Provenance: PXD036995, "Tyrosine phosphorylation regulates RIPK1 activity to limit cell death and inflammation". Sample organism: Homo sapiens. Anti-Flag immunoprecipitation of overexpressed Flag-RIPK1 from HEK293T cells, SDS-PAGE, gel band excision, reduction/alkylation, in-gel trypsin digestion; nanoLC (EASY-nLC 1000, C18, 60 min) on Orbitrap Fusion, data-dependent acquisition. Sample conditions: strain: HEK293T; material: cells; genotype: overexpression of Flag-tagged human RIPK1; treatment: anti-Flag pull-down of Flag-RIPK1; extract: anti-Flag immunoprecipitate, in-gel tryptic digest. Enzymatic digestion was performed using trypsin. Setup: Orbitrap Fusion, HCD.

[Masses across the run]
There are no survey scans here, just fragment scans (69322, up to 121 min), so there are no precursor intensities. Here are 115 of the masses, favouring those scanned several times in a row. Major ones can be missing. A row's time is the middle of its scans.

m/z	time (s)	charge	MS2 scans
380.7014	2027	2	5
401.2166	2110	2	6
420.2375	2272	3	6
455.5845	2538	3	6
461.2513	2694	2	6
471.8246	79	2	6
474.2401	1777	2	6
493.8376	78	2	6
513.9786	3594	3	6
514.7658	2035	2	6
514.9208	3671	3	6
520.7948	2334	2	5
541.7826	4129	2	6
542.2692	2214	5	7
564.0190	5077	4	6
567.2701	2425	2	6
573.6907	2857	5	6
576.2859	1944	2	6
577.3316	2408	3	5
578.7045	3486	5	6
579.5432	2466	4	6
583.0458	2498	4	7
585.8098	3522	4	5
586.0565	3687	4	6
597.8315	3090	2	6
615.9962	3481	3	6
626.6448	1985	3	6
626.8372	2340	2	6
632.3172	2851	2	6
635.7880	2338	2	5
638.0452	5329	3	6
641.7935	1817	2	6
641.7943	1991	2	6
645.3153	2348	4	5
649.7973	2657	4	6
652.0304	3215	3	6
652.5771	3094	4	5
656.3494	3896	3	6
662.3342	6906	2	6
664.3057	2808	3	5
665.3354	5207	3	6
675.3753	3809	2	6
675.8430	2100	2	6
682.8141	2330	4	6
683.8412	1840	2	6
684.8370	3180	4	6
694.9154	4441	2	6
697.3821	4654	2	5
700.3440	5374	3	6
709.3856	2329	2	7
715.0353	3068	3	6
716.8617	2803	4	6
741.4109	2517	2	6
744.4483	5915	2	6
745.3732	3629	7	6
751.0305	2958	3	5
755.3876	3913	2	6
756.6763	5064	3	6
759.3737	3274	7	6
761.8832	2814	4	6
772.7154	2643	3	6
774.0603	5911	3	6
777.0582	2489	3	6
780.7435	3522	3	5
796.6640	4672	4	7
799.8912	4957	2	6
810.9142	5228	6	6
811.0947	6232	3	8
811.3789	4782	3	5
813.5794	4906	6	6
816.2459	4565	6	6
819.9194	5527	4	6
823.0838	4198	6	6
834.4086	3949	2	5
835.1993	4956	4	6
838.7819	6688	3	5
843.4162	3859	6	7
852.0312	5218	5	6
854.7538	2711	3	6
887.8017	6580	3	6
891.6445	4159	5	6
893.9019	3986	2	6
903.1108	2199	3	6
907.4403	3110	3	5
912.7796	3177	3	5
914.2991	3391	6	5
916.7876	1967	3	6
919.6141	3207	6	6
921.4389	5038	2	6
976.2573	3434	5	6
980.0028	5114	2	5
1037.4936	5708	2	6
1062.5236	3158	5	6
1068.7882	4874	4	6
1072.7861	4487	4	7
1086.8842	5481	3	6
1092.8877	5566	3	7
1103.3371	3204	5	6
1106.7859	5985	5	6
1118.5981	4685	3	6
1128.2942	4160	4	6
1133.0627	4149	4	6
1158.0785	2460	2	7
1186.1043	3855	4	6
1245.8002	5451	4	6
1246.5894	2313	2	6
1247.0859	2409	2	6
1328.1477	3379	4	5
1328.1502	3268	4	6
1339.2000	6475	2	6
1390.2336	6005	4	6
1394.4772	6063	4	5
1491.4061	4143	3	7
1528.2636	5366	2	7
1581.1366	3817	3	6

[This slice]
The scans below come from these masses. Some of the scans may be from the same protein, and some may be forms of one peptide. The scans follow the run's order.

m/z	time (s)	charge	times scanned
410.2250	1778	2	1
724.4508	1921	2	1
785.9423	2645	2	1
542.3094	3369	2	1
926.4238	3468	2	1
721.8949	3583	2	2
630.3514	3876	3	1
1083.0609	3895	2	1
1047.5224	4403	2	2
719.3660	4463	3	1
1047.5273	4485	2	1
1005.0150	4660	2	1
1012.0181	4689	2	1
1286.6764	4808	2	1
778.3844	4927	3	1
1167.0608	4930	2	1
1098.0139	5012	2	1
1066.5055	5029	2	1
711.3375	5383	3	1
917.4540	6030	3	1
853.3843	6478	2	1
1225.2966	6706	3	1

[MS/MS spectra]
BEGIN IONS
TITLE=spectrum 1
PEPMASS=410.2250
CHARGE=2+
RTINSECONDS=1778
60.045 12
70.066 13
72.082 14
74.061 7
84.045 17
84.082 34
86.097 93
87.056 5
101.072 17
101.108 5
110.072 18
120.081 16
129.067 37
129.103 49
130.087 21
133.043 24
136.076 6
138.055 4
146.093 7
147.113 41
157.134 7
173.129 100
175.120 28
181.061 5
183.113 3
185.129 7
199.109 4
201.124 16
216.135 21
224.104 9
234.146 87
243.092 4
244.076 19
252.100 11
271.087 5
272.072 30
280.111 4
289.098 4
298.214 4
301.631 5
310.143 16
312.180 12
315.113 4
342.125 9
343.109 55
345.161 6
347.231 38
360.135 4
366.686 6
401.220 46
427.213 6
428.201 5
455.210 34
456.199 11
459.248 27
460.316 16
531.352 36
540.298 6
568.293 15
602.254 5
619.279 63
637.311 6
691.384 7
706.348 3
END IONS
Sequence: QC(cam)ALISK (prob. 98%)
Fragment ions:
60.045  imm(S)
84.045  imm(Q-NH3)
84.082  imm(K-NH3)
86.097  imm(L/I)
101.072  a1
101.108  imm(K)
129.103  y1-H2O
130.087  y1-NH3
133.043  imm(C(cam))
147.113  y1
157.134  internal-AL-CO
173.129  internal-IS-CO
183.113  internal-IS-H2O
185.129  internal-AL
201.124  internal-IS
216.135  y2-H2O
234.146  y2
271.087  b2-H2O
272.072  b2-NH3
289.098  b2
298.214  internal-ALI
342.125  b3-H2O
343.109  b3-NH3
345.161  internal-C(cam)AL
347.231  y3
360.135  b3
401.220  precursor-H2O 2+
455.210  b4-H2O
460.316  y4
531.352  y5
568.293  b5-H2O
691.384  y6

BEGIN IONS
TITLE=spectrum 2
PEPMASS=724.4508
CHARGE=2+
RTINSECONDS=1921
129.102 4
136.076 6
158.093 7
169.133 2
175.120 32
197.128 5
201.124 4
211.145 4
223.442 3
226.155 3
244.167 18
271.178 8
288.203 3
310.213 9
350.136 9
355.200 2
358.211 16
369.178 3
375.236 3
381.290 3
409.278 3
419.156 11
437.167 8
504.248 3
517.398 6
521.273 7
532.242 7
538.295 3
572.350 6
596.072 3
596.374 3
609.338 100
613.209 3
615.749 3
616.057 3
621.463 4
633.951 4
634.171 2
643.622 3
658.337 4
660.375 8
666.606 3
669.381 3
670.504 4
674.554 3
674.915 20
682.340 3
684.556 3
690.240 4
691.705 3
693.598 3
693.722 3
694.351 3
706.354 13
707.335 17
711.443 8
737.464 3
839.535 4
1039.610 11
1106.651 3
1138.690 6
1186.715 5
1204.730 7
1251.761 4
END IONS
Sequence: VPLVAEKPLKEPK (prob. 99%)
Fragment ions:
129.102  y1-H2O
169.133  a2
197.128  b2
226.155  y2-H2O
244.167  y2
310.213  b3
355.200  y3-H2O
409.278  b4
596.374  y5-H2O
674.915  y12 2+
711.443  y6
737.464  b7
839.535  y7
1039.610  y9
1138.690  y10
1186.715  b11-H2O
1204.730  b11
1251.761  y11

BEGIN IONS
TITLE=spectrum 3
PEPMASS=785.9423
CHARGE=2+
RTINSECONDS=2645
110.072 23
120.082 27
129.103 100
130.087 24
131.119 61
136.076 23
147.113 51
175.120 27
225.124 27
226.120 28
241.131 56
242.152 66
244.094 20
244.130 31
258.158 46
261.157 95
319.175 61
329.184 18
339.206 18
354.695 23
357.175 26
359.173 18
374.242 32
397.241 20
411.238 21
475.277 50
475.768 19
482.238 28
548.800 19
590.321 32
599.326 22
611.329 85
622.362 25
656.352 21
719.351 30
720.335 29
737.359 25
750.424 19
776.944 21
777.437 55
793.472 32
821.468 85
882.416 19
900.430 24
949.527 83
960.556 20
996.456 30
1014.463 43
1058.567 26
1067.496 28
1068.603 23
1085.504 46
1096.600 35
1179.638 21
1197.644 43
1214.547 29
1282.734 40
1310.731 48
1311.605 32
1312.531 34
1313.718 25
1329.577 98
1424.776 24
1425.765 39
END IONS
Sequence: TRPAANPIQFTLNK (prob. 99%)
Fragment ions:
120.082  imm(F)
129.103  y1-H2O
130.087  y1-NH3
147.113  y1
241.131  b2-NH3
242.152  internal-IQ
244.130  y2-NH3
258.158  b2
261.157  y2
329.184  internal-TLN
339.206  internal-PIQ
354.695  b7 2+
374.242  y3
411.238  b8 2+
548.800  b10 2+
590.321  b11-H2O 2+
599.326  b11 2+
611.329  b6
622.362  y5
750.424  y6
776.944  precursor-H2O 2+
777.437  precursor-NH3 2+
793.472  a8
821.468  b8
949.527  b9
960.556  y8
1068.603  a10
1096.600  b10
1179.638  b11-H2O
1197.644  b11
1282.734  a12
1310.731  b12
1313.718  y12
1424.776  b13

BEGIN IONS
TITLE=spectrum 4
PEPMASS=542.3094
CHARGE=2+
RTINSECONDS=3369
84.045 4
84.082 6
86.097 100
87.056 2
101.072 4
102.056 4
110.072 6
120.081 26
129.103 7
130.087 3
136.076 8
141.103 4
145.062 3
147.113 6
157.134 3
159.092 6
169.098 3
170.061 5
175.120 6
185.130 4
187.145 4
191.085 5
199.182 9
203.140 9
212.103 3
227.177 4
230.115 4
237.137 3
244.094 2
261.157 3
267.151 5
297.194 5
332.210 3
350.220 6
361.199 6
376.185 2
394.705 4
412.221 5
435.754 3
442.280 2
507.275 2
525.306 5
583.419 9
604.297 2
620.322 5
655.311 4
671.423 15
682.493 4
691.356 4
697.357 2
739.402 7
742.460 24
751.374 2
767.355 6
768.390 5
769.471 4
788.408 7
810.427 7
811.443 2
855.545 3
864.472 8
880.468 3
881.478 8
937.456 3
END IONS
Sequence: unassigned

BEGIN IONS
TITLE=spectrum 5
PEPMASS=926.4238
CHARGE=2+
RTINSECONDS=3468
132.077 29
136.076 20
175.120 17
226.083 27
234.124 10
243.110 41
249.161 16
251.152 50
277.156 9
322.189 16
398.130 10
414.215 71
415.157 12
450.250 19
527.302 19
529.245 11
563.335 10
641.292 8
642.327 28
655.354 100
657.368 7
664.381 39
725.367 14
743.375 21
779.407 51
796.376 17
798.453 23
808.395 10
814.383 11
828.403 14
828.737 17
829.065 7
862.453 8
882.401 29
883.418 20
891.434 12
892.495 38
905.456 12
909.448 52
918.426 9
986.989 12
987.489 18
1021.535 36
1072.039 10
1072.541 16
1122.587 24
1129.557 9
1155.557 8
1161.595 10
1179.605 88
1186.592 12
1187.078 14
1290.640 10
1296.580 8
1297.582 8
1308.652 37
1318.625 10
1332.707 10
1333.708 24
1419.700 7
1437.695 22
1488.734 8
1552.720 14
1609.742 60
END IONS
Sequence: NQGDEEGTEIDTLQFR (prob. 99%)
Fragment ions:
175.120  y1
226.083  b2-NH3
243.110  b2
322.189  y2
398.130  b4-NH3
415.157  b4
450.250  y3
563.335  y4
664.381  y5
779.407  y6
796.376  y14-H2O 2+
892.495  y7
1021.535  y8
1122.587  y9
1161.595  y10-H2O
1179.605  y10
1290.640  y11-H2O
1308.652  y11
1437.695  y12
1552.720  y13
1609.742  y14

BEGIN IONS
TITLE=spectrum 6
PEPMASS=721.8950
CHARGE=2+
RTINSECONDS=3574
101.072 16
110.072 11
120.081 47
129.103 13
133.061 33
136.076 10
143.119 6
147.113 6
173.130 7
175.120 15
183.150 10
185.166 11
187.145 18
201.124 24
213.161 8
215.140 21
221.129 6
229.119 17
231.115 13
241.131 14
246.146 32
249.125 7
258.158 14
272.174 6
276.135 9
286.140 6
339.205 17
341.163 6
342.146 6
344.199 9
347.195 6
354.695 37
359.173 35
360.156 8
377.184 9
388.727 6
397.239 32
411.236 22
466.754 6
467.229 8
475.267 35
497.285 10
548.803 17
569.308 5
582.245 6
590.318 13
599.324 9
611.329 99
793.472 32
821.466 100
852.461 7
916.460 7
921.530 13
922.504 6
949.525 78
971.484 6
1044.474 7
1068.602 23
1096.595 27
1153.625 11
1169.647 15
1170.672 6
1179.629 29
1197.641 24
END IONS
Against scan 3, the neutral mass is about 128.09 Da lighter. The peaks in common include scan 3's b7 2+, b8, b8 2+, b9, b10, b10 2+, b11 and b11 2+. Shifted by that mass: that scan's y2 to 133.061 (y1 here), y3 to 246.146 (y2 here).
Sequence: TRPAANPIQFTLN (prob. 99%)
Fragment ions:
101.072  imm(Q)
120.081  imm(F)
133.061  y1
187.145  internal-TL-CO
215.140  internal-TL
221.129  internal-FT-CO
229.119  y2-NH3
231.115  internal-FT-H2O
241.131  b2-NH3
246.146  y2
249.125  internal-FT
258.158  b2
276.135  internal-QF
339.205  internal-PIQ
347.195  y3
354.695  b7 2+
359.173  internal-QFT-H2O
377.184  internal-QFT
411.236  b8 2+
466.754  b9-NH3 2+
475.267  b9 2+
497.285  b5
548.803  b10 2+
590.318  b11-H2O 2+
599.324  b11 2+
611.329  b6
793.472  a8
821.466  b8
921.530  a9
949.525  b9
1068.602  a10
1096.595  b10
1169.647  a11
1179.629  b11-H2O
1197.641  b11

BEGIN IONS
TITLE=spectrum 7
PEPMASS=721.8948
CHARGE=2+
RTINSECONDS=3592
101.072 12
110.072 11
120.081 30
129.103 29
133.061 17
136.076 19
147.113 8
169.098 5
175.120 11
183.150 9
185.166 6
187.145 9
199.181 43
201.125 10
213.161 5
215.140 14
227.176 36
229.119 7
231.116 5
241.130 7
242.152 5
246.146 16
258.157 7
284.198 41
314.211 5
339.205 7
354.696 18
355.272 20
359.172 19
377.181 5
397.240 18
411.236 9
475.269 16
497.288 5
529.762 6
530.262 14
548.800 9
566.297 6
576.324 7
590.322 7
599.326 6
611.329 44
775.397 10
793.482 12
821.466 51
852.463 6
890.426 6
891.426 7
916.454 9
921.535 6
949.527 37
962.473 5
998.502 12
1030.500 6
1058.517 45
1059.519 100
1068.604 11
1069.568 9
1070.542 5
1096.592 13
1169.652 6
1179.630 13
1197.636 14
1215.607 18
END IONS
Same precursor as scan 6 and at about the same time. The peaks in common include that scan's b9, b9 2+, b10, b10 2+, b11, b11 2+, y1 and y2.
Sequence: TRPAANPIQFTLN (prob. 99%)
Fragment ions:
101.072  imm(Q)
120.081  imm(F)
133.061  y1
229.119  y2-NH3
241.130  b2-NH3
246.146  y2
258.157  b2
339.205  internal-PIQ
354.696  b7 2+
359.172  internal-QFT-H2O
377.181  internal-QFT
411.236  b8 2+
475.269  b9 2+
497.288  b5
548.800  b10 2+
590.322  b11-H2O 2+
599.326  b11 2+
611.329  b6
821.466  b8
921.535  a9
949.527  b9
1068.604  a10
1096.592  b10
1169.652  a11
1179.630  b11-H2O
1197.636  b11

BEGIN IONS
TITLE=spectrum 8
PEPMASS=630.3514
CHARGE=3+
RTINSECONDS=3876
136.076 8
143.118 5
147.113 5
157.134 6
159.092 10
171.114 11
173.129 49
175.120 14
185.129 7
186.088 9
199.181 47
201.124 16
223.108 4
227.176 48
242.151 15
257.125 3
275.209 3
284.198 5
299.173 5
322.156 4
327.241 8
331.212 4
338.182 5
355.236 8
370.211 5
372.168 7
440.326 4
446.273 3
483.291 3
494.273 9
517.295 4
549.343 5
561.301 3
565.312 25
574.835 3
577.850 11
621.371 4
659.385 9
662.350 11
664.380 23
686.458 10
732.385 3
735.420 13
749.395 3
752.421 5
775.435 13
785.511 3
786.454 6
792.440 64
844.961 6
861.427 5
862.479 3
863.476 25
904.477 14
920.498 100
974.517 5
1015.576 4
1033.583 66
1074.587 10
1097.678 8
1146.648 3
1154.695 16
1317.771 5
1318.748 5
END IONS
Sequence: SIGQWYGPNTVAQVLKK (prob. 99%)
Fragment ions:
136.076  imm(Y)
147.113  y1
159.092  imm(W)
173.129  a2
201.124  b2
275.209  y2
299.173  internal-IGQ
372.168  internal-GQW
549.343  y10 2+
577.850  y11 2+
659.385  y12 2+
686.458  y6
752.421  y13 2+
844.961  y15 2+
1097.678  y10
1154.695  y11
1317.771  y12
Probably co-isolated: LLLGAGAVAYGVR (2+), giving y1 175.120, b2 227.176, y3 331.212, y4 494.273, y5 565.312, y6 664.380, y7 735.420, y8 792.440, y9 863.476, y10 920.498, y11 1033.583

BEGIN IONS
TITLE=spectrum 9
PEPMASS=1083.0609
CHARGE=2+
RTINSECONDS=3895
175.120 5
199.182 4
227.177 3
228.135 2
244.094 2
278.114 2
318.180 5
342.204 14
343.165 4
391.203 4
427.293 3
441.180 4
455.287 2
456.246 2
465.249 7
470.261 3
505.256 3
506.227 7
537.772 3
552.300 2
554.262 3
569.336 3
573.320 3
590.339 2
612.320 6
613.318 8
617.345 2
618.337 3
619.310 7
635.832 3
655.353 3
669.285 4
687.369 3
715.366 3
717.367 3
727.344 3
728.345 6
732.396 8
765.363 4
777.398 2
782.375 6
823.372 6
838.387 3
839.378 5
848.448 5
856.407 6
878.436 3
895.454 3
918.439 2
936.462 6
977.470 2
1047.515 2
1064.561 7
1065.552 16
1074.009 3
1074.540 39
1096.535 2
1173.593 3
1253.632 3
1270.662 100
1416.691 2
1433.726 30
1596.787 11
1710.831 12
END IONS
Sequence: IIDINYYPVPEAC(cam)LSNKR (prob. 99%)
Fragment ions:
175.120  y1
199.182  a2
227.177  b2
228.135  internal-IN
278.114  internal-NY
342.204  b3
343.165  internal-DIN
427.293  a4
441.180  internal-NYY
455.287  b4
456.246  internal-IDIN
506.227  internal-DINY
537.772  y9 2+
552.300  b5-NH3
554.262  internal-INYY
569.336  b5
635.832  y11 2+
715.366  b6-NH3
717.367  y12 2+
732.396  b6
777.398  y6
848.448  y7
878.436  b7-NH3
895.454  b7
977.470  y8
1074.540  y9
1173.593  y10
1253.632  y11-NH3
1270.662  y11
1416.691  y12-NH3
1433.726  y12
1596.787  y13
1710.831  y14

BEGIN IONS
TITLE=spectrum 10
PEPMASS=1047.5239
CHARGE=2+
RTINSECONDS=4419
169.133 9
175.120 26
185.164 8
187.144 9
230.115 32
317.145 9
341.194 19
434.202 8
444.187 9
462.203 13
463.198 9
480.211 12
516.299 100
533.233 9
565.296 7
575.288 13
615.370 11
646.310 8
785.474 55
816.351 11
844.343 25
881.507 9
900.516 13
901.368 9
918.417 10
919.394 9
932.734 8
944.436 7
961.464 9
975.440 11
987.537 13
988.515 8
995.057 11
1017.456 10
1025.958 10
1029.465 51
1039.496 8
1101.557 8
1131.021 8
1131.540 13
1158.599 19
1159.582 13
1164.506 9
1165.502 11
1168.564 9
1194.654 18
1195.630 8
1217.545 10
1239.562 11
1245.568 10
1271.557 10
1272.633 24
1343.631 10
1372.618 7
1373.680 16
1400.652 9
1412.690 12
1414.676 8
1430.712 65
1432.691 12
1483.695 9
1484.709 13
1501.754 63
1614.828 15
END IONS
Sequence: ATGSYIAGTNGNSN(deam)GLVPMLR (prob. 99%)
Fragment ions:
175.120  y1
230.115  b3
317.145  b4
462.203  b5-H2O
480.211  b5
516.299  y4
575.288  b6-H2O
615.370  y5
785.474  y7
961.464  y19 2+
987.537  y9
1158.599  y11
1272.633  y12
1373.680  y13
1412.690  y14-H2O
1430.712  y14
1484.709  y15-NH3
1501.754  y15
1614.828  y16

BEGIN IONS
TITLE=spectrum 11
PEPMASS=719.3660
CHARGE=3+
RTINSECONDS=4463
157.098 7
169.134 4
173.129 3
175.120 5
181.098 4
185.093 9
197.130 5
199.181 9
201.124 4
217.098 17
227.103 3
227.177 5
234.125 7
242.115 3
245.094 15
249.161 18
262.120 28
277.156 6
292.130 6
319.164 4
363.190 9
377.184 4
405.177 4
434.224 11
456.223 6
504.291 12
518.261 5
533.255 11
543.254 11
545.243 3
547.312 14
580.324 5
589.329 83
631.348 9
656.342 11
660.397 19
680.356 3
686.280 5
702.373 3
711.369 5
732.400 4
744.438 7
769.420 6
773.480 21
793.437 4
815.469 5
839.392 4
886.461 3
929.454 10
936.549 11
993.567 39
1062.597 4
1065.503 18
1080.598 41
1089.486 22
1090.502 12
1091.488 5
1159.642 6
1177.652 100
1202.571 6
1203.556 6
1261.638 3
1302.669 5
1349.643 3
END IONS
Sequence: IIDINYYPVPEAC(triox)LSNKR (prob. 35%)
Fragment ions:
175.120  y1
199.181  a2
227.177  b2
504.291  y4
533.255  y9 2+
732.400  b6
1065.503  y9

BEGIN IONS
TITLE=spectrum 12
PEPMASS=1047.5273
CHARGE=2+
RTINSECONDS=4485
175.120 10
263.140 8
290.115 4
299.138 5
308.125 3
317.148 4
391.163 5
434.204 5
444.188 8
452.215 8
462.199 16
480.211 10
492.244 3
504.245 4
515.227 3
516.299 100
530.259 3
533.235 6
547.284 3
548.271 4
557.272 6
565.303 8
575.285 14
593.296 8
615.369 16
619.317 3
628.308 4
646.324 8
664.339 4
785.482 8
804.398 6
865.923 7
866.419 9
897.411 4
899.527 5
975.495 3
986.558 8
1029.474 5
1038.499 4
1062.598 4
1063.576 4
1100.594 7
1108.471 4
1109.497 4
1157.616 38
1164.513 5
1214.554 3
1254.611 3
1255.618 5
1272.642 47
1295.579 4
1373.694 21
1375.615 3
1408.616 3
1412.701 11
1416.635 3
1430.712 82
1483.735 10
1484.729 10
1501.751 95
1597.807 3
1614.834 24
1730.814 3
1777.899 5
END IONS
Same precursor as scan 10. A modification may sit on another residue here, which would move the fragments between the two sites. Recurring here: that scan's y4, y5, y7, y12, y13, y14, y15 and y16.
Sequence: ATGSYIAGTN(deam)GNSNGLVPMLR (prob. 99%)
Fragment ions:
175.120  y1
290.115  internal-GSY-H2O
299.138  b4-H2O
308.125  internal-GSY
317.148  b4
452.215  a5
462.199  b5-H2O
480.211  b5
516.299  y4
565.303  a6
575.285  b6-H2O
593.296  b6
615.369  y5
628.308  y12-NH3 2+
646.324  b7-H2O
664.339  b7
785.482  y7
804.398  b9-H2O
986.558  y9
1100.594  y10
1157.616  y11
1255.618  y12-NH3
1272.642  y12
1373.694  y13
1412.701  y14-H2O
1430.712  y14
1483.735  y15-H2O
1484.729  y15-NH3
1501.751  y15
1597.807  y16-NH3
1614.834  y16
1777.899  y17

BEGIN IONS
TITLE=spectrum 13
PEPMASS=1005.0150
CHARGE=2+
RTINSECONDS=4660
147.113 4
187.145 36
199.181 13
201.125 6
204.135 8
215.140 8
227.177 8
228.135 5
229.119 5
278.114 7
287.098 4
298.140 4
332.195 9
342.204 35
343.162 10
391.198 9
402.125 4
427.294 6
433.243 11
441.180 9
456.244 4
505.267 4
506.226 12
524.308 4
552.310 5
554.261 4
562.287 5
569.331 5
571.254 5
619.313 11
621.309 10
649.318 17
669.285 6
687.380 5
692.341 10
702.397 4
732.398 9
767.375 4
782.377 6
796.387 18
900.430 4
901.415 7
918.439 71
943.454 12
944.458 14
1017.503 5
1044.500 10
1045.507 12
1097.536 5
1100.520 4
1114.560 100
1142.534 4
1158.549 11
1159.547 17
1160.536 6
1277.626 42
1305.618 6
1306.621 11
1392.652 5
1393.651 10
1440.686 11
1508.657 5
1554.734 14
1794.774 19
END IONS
Compared with scan 9, the neutral mass is about 156.09 Da lighter. Shared peaks include that scan's b2, b3, b5 and b6. Moved by the same mass: that scan's y6 to 621.309 (y5 here), y7 to 692.341 (y6 here), y9 to 918.439 (y8 here), y10 to 1017.503 (y9 here), y11 to 1114.560 (y10 here).
Sequence: IIDINYYPVPEAC(cam)LSNK (prob. 99%)
Fragment ions:
147.113  y1
199.181  a2
201.125  internal-LS
227.177  b2
228.135  internal-IN
229.119  internal-ID
278.114  internal-NY
298.140  internal-PEA
342.204  b3
343.162  internal-DIN
391.198  internal-INY
441.180  internal-NYY
456.244  internal-IDIN
506.226  internal-DINY
552.310  b5-NH3
554.261  internal-INYY
569.331  b5
571.254  internal-PEAC(cam)L
621.309  y5
692.341  y6
732.398  b6
900.430  y8-H2O
901.415  y8-NH3
918.439  y8
1017.503  y9
1097.536  y10-NH3
1114.560  y10
1277.626  y11
1440.686  y12
1554.734  y13

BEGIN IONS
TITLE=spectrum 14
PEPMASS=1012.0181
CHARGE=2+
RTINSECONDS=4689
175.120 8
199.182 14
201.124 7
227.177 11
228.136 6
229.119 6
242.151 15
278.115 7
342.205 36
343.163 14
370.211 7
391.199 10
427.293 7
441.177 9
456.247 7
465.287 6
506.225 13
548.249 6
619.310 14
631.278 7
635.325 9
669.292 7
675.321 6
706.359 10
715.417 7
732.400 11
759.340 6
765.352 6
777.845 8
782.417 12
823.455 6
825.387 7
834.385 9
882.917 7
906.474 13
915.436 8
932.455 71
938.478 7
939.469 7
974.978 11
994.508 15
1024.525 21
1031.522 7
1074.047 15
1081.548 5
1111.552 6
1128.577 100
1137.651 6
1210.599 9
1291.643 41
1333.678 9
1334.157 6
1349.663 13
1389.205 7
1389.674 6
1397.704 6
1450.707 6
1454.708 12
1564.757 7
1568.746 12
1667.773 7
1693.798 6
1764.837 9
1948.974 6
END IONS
Relative to scan 13, this peptide measures about 14.01 Da heavier. Shared peaks include that scan's b2, b3 and b6. Moved by the same mass: scan 13's y5 to 635.325, y6 to 706.359, y8 to 932.455, y9 to 1031.522, y10 to 1128.577.
Sequence: IIDINYYPVPEAC(pam)LSNK (prob. 70%)
Fragment ions:
199.182  a2
201.124  internal-LS
227.177  b2
228.136  internal-IN
229.119  internal-ID
278.115  internal-NY
342.205  b3
343.163  internal-DIN
391.199  internal-INY
441.177  internal-NYY
456.247  internal-IDIN
506.225  internal-DINY
635.325  y5
706.359  y6
732.400  b6
915.436  y8-NH3
932.455  y8
1031.522  y9
1111.552  y10-NH3
1128.577  y10
1291.643  y11
1454.708  y12
1568.746  y13

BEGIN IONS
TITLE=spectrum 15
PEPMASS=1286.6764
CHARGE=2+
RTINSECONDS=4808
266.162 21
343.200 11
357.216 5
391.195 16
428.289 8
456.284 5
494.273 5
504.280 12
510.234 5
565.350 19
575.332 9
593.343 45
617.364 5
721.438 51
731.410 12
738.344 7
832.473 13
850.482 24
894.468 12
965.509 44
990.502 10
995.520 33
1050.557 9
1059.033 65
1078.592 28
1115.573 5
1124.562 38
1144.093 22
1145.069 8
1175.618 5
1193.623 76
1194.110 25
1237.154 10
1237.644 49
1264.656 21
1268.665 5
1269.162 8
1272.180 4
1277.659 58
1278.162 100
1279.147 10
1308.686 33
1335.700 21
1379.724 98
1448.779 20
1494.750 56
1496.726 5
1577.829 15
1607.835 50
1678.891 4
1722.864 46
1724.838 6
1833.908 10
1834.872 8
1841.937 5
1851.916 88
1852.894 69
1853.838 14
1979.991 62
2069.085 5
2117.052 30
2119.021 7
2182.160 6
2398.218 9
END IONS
Sequence: VSVGIHKEDIDAAIETYNLLSER (prob. 99%)
Fragment ions:
266.162  internal-HK
343.200  b4
357.216  internal-SVGI
391.195  y3
428.289  a5
456.284  b5
504.280  y4
510.234  internal-HKED
565.350  a6
575.332  b6-H2O
593.343  b6
617.364  y5
721.438  b7
731.410  y6
832.473  b8-H2O
850.482  b8
894.468  y7
965.509  b9
990.502  y17 2+
995.520  y8
1059.033  y18 2+
1078.592  b10
1115.573  y19 2+
1124.562  y9
1144.093  y20 2+
1175.618  b11-H2O
1193.623  b11
1237.644  y10
1264.656  b12
1277.659  precursor-H2O 2+
1278.162  precursor-NH3 2+
1308.686  y11
1335.700  b13
1379.724  y12
1448.779  b14
1494.750  y13
1577.829  b15
1607.835  y14
1722.864  y15
1833.908  y16-H2O
1834.872  y16-NH3
1841.937  b17
1851.916  y16
1979.991  y17
2069.085  b19
2117.052  y18
2182.160  b20
2398.218  b22

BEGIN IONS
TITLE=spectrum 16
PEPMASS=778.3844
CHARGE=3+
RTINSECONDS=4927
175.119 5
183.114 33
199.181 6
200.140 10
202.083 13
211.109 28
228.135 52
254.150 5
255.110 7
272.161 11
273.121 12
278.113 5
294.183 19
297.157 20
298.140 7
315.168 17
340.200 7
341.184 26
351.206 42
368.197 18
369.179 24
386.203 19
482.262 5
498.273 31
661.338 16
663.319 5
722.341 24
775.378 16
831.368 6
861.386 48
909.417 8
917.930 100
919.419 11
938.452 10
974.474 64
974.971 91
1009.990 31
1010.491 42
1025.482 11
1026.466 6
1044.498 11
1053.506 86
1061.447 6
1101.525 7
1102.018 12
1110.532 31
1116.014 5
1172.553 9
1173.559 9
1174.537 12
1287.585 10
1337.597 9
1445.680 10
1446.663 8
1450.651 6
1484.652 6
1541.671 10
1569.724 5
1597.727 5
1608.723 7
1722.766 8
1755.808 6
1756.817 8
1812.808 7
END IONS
Sequence: LNSAIIYDRDFSYNYFGFK (prob. 99%)
Fragment ions:
200.140  a2
202.083  internal-NS
211.109  b2-NH3
228.135  b2
254.150  internal-SAI-H2O
255.110  internal-NSA-H2O
272.161  internal-SAI
273.121  internal-NSA
278.113  internal-YN
294.183  y2
297.157  b3-H2O
298.140  b3-NH3
315.168  b3
351.206  y3
368.197  b4-H2O
369.179  b4-NH3
386.203  b4
482.262  b5-NH3
498.273  y4
661.338  y5
722.341  y11 2+
775.378  y6
861.386  y13 2+
917.930  y14 2+
938.452  y7
974.474  y15 2+
974.971  y15 2+ iso1
1009.990  y16 2+
1010.491  y16 2+ iso1
1025.482  y8
1044.498  y17-H2O 2+
1053.506  y17 2+
1101.525  y18-H2O 2+
1102.018  y18-NH3 2+
1110.532  y18 2+
1172.553  y9
1173.559  y9 iso1
1287.585  y10
1541.671  y12-NH3

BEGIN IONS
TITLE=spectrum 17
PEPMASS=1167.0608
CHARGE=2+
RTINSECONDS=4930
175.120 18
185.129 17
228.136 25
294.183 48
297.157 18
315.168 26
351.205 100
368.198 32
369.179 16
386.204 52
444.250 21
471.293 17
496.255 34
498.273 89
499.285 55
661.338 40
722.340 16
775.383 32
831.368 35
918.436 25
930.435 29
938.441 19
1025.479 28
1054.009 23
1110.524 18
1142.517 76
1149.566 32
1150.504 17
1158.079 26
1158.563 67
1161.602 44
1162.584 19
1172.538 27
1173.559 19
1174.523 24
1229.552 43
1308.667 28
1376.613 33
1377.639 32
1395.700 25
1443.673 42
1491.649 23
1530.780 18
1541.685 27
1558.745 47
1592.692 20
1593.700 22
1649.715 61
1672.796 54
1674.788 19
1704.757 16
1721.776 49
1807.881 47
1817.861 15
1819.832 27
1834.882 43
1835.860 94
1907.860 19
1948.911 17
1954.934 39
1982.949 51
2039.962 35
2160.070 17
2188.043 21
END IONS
Same neutral mass as scan 16, at another charge and at about the same time. Recurring here: that scan's y4, y5, y6, y7, y8, y9, y11 2+ and y18 2+.
Sequence: LNSAIIYDRDFSYNYFGFK (prob. 90%)
Fragment ions:
185.129  internal-AI
228.136  b2
294.183  y2
297.157  b3-H2O
315.168  b3
351.205  y3
368.198  b4-H2O
369.179  b4-NH3
386.204  b4
471.293  a5
498.273  y4
499.285  b5
661.338  y5
722.340  y11 2+
775.383  y6
918.436  b15 2+
938.441  y7
1025.479  y8
1110.524  y18 2+
1158.079  precursor-H2O 2+
1158.563  precursor-NH3 2+
1161.602  b10
1172.538  y9
1308.667  b11
1395.700  b12
1443.673  y11
1541.685  y12-NH3
1558.745  b13
1672.796  b14
1704.757  y13-NH3
1721.776  y13
1807.881  a15
1817.861  b15-H2O
1835.860  b15
1954.934  a16
1982.949  b16
2039.962  b17

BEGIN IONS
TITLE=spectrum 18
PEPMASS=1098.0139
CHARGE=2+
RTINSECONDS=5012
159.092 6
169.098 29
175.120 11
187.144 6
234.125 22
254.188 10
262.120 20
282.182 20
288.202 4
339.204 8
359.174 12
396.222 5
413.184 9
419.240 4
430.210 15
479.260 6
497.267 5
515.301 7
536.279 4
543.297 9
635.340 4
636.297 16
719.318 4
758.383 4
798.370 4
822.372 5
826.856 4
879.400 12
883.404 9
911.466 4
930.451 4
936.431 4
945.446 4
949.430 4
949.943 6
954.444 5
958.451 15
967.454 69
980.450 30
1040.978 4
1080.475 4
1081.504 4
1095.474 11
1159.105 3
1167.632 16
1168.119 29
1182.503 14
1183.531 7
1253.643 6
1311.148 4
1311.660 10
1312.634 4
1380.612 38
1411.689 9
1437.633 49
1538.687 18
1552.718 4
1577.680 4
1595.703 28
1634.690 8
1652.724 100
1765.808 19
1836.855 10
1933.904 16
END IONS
Sequence: NFPAIGGTGPTSDTGWGC(cam)MLR (prob. 99%)
Fragment ions:
159.092  imm(W)
169.098  internal-PA
175.120  y1
234.125  a2
262.120  b2
282.182  internal-PAI
288.202  y2
339.204  internal-PAIG
359.174  b3
413.184  b4-NH3
419.240  y3
430.210  b4
515.301  a5
543.297  b5
636.297  y5
719.318  y13 2+
758.383  b8
822.372  y6
826.856  y16 2+
879.400  y7
883.404  y17 2+
958.451  y19-H2O 2+
967.454  y19 2+
980.450  y8
1040.978  y20 2+
1095.474  y9
1182.503  y10
1380.612  y12
1437.633  y13
1538.687  y14
1577.680  y15-H2O
1595.703  y15
1634.690  y16-H2O
1652.724  y16
1765.808  y17
1836.855  y18
1933.904  y19

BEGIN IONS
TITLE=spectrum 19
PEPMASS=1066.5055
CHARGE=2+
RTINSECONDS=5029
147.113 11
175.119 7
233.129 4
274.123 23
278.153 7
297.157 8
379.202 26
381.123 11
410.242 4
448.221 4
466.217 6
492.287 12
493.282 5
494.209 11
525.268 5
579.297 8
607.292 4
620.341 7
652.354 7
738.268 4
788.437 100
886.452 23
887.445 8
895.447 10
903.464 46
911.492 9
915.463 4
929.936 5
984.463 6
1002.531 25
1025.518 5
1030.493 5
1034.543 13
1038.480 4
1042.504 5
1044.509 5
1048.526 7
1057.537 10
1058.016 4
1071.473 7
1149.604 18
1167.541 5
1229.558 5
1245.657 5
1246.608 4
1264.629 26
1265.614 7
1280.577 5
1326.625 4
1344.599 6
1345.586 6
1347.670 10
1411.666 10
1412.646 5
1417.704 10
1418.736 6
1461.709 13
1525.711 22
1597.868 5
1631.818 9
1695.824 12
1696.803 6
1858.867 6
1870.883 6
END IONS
Sequence: LC(cam)YGLNM(ox)DFVDPAQITMK (prob. 99%)
Fragment ions:
147.113  y1
274.123  b2
278.153  y2
297.157  internal-PAQ
379.202  y3
381.123  internal-C(cam)YG
410.242  internal-PAQI
448.221  internal-YGLN
466.217  a4
492.287  y4
494.209  b4
579.297  a5
607.292  b5
620.341  y5
788.437  y7
903.464  y8
929.936  y16 2+
1002.531  y9
1149.604  y10
1246.608  y11-H2O
1264.629  y11
1347.670  y12-CH4SO
1411.666  y12
1461.709  y13-CH4SO
1525.711  y13
1631.818  y15-CH4SO
1695.824  y15
1858.867  y16

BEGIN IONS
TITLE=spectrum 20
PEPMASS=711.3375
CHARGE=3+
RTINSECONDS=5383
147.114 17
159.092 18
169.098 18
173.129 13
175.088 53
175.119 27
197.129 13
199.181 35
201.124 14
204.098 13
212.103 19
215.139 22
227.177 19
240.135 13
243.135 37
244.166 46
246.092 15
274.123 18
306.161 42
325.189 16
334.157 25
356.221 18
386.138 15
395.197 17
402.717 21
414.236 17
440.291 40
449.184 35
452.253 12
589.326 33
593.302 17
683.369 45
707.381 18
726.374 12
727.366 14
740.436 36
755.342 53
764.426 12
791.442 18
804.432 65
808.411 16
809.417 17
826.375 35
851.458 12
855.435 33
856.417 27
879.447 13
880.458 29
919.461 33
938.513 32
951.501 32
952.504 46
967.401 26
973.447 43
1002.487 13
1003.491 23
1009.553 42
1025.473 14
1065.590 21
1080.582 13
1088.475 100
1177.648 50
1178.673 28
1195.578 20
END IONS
Sequence: LC(cam)YGLNMDFVDPAQITM(ox)K (prob. 90%)
Fragment ions:
147.114  y1
274.123  b2
395.197  y3
402.717  y7 2+
707.381  y6
740.436  y7-CH4SO
804.432  y7
919.461  y8
967.401  b8

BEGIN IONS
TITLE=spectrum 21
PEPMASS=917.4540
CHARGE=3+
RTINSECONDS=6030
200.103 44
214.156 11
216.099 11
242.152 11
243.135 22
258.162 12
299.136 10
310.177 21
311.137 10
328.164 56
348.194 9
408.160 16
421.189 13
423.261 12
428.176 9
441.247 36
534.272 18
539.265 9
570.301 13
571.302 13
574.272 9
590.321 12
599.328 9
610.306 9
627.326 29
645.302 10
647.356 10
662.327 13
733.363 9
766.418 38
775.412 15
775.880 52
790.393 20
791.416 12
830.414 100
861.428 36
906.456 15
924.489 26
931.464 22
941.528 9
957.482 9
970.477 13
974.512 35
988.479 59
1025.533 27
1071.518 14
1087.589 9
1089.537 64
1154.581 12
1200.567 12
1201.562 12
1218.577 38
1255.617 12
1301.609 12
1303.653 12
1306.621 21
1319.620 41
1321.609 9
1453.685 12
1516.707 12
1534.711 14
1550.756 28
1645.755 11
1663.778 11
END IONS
Sequence: AQQLWYAIIESQTETGTPYM(ox)LYK (prob. 99%)
Fragment ions:
200.103  b2
214.156  internal-QL-CO
216.099  internal-SQ
242.152  internal-QL
243.135  internal-IE
310.177  y2
311.137  b3-NH3
328.164  b3
348.194  internal-YAI
408.160  internal-PYM(ox)
421.189  internal-WYA
423.261  y3
441.247  b4
534.272  internal-LWYA
570.301  y4
599.328  a5
610.306  b5-NH3
627.326  b5
733.363  y5
766.418  y6-CH4SO
790.393  b6
830.414  y6
861.428  b7
924.489  y8-CH4SO
931.464  y7
957.482  b8-NH3
970.477  y8-H2O
974.512  b8
988.479  y8
1025.533  y9-CH4SO
1071.518  y9-H2O
1087.589  b9
1089.537  y9
1154.581  y10-CH4SO
1200.567  y10-H2O
1201.562  y10-NH3
1218.577  y10
1255.617  y11-CH4SO
1301.609  y11-H2O
1319.620  y11
1516.707  y13-H2O
1534.711  y13
1645.755  y14-H2O
1663.778  y14

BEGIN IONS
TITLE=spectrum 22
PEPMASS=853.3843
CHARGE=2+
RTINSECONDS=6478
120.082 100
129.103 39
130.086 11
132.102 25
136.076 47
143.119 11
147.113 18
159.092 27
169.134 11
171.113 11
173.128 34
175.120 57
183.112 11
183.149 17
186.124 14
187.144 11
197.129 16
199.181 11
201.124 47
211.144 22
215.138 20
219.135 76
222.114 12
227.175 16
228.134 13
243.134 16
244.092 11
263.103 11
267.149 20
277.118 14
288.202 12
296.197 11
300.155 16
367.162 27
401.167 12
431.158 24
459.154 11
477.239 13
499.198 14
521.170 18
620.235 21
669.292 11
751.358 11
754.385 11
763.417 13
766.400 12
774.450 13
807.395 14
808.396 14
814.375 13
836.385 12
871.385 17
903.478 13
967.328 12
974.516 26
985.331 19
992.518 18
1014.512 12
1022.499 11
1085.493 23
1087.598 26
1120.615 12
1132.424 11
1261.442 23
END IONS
Sequence: FFDSEDEDFEILSL (prob. 90%)
Fragment ions:
120.082  imm(F)
132.102  y1
201.124  y2-H2O
219.135  y2
267.149  a2
967.328  b8-H2O
985.331  b8
1132.424  b9
1261.442  b10

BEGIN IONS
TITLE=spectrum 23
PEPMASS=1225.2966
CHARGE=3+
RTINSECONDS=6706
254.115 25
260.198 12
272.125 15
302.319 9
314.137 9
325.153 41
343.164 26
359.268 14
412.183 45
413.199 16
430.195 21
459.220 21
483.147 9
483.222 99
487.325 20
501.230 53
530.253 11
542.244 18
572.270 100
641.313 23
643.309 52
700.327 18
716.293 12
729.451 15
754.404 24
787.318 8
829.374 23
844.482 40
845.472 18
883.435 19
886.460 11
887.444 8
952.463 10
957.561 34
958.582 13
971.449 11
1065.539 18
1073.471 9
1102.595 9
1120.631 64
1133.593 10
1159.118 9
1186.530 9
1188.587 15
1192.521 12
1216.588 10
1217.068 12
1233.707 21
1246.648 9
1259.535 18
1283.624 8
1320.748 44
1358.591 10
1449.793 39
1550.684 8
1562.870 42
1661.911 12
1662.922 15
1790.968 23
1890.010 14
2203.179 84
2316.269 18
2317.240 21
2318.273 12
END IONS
Sequence: (ac)-AASASAAAGEEDWVLPSEVEVLESIYLDELQVIK (prob. 99%)
Fragment ions:
254.115  b3-H2O
260.198  y2
272.125  b3
314.137  internal-PSE
325.153  b4-H2O
343.164  b4
359.268  y3
412.183  b5-H2O
430.195  b5
483.222  b6-H2O
487.325  y4
501.230  b6
542.244  internal-PSEVE
572.270  b7
641.313  internal-PSEVEV
643.309  b8
700.327  b9
729.451  y6
829.374  b10
844.482  y7
957.561  y8
1120.631  y9
1233.707  y10
1259.535  b13
1320.748  y11
1358.591  b14
1449.793  y12
1562.870  y13
1790.968  y15
2203.179  y19
2316.269  y20

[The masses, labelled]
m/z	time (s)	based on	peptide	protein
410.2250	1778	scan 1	QC(cam)ALISK	RRM1 (or a close relative)
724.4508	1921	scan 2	VPLVAEKPLKEPK	GARS1
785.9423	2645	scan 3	TRPAANPIQFTLNK	RRM1
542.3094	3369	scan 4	unassigned	-
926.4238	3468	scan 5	NQGDEEGTEIDTLQFR	POLR1C
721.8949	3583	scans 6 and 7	TRPAANPIQFTLN	RRM1
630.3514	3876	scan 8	SIGQWYGPNTVAQVLKK	ATG4B
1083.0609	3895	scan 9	IIDINYYPVPEAC(cam)LSNKR	RRM1
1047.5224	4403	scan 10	ATGSYIAGTNGNSN(deam)GLVPMLR	RRM1
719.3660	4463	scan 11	IIDINYYPVPEAC(triox)LSNKR (only a guess)	RRM1, if the peptide is right
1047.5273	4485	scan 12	ATGSYIAGTN(deam)GNSNGLVPMLR	RRM1
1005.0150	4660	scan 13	IIDINYYPVPEAC(cam)LSNK	RRM1
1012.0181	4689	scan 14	IIDINYYPVPEAC(pam)LSNK (uncertain)	RRM1, if the peptide is right
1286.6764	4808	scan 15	VSVGIHKEDIDAAIETYNLLSER	RRM1
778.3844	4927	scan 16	LNSAIIYDRDFSYNYFGFK	RRM1
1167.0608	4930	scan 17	LNSAIIYDRDFSYNYFGFK	RRM1
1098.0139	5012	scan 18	NFPAIGGTGPTSDTGWGC(cam)MLR	ATG4B
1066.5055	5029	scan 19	LC(cam)YGLNM(ox)DFVDPAQITMK	RRM1
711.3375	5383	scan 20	LC(cam)YGLNMDFVDPAQITM(ox)K	RRM1
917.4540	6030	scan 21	AQQLWYAIIESQTETGTPYM(ox)LYK	RRM1
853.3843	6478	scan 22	FFDSEDEDFEILSL	ATG4B
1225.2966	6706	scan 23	(ac)-AASASAAAGEEDWVLPSEVEVLESIYLDELQVIK	RNF25

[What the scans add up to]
- Scans 1, 3, 6, 7, 9, 10, 12, 13, 15, 16, 17, 19, 20 and 21: 10 peptides of Ribonucleoside-diphosphate reductase large subunit (RRM1, P23921). These scans cover residues 25-42, 131-149, 174-196, 237-243, 257-277, 386-408, 480-497 and 741-754 of its 792 residues. 1 of the peptides could also come from a close relative. Scans 11 and 14 may belong here too.
- Scans 8, 18 and 22: 3 peptides of Cysteine protease ATG4B (ATG4B, Q9Y4P1). These scans cover residues 57-77, 138-154 and 380-393 of its 393 residues.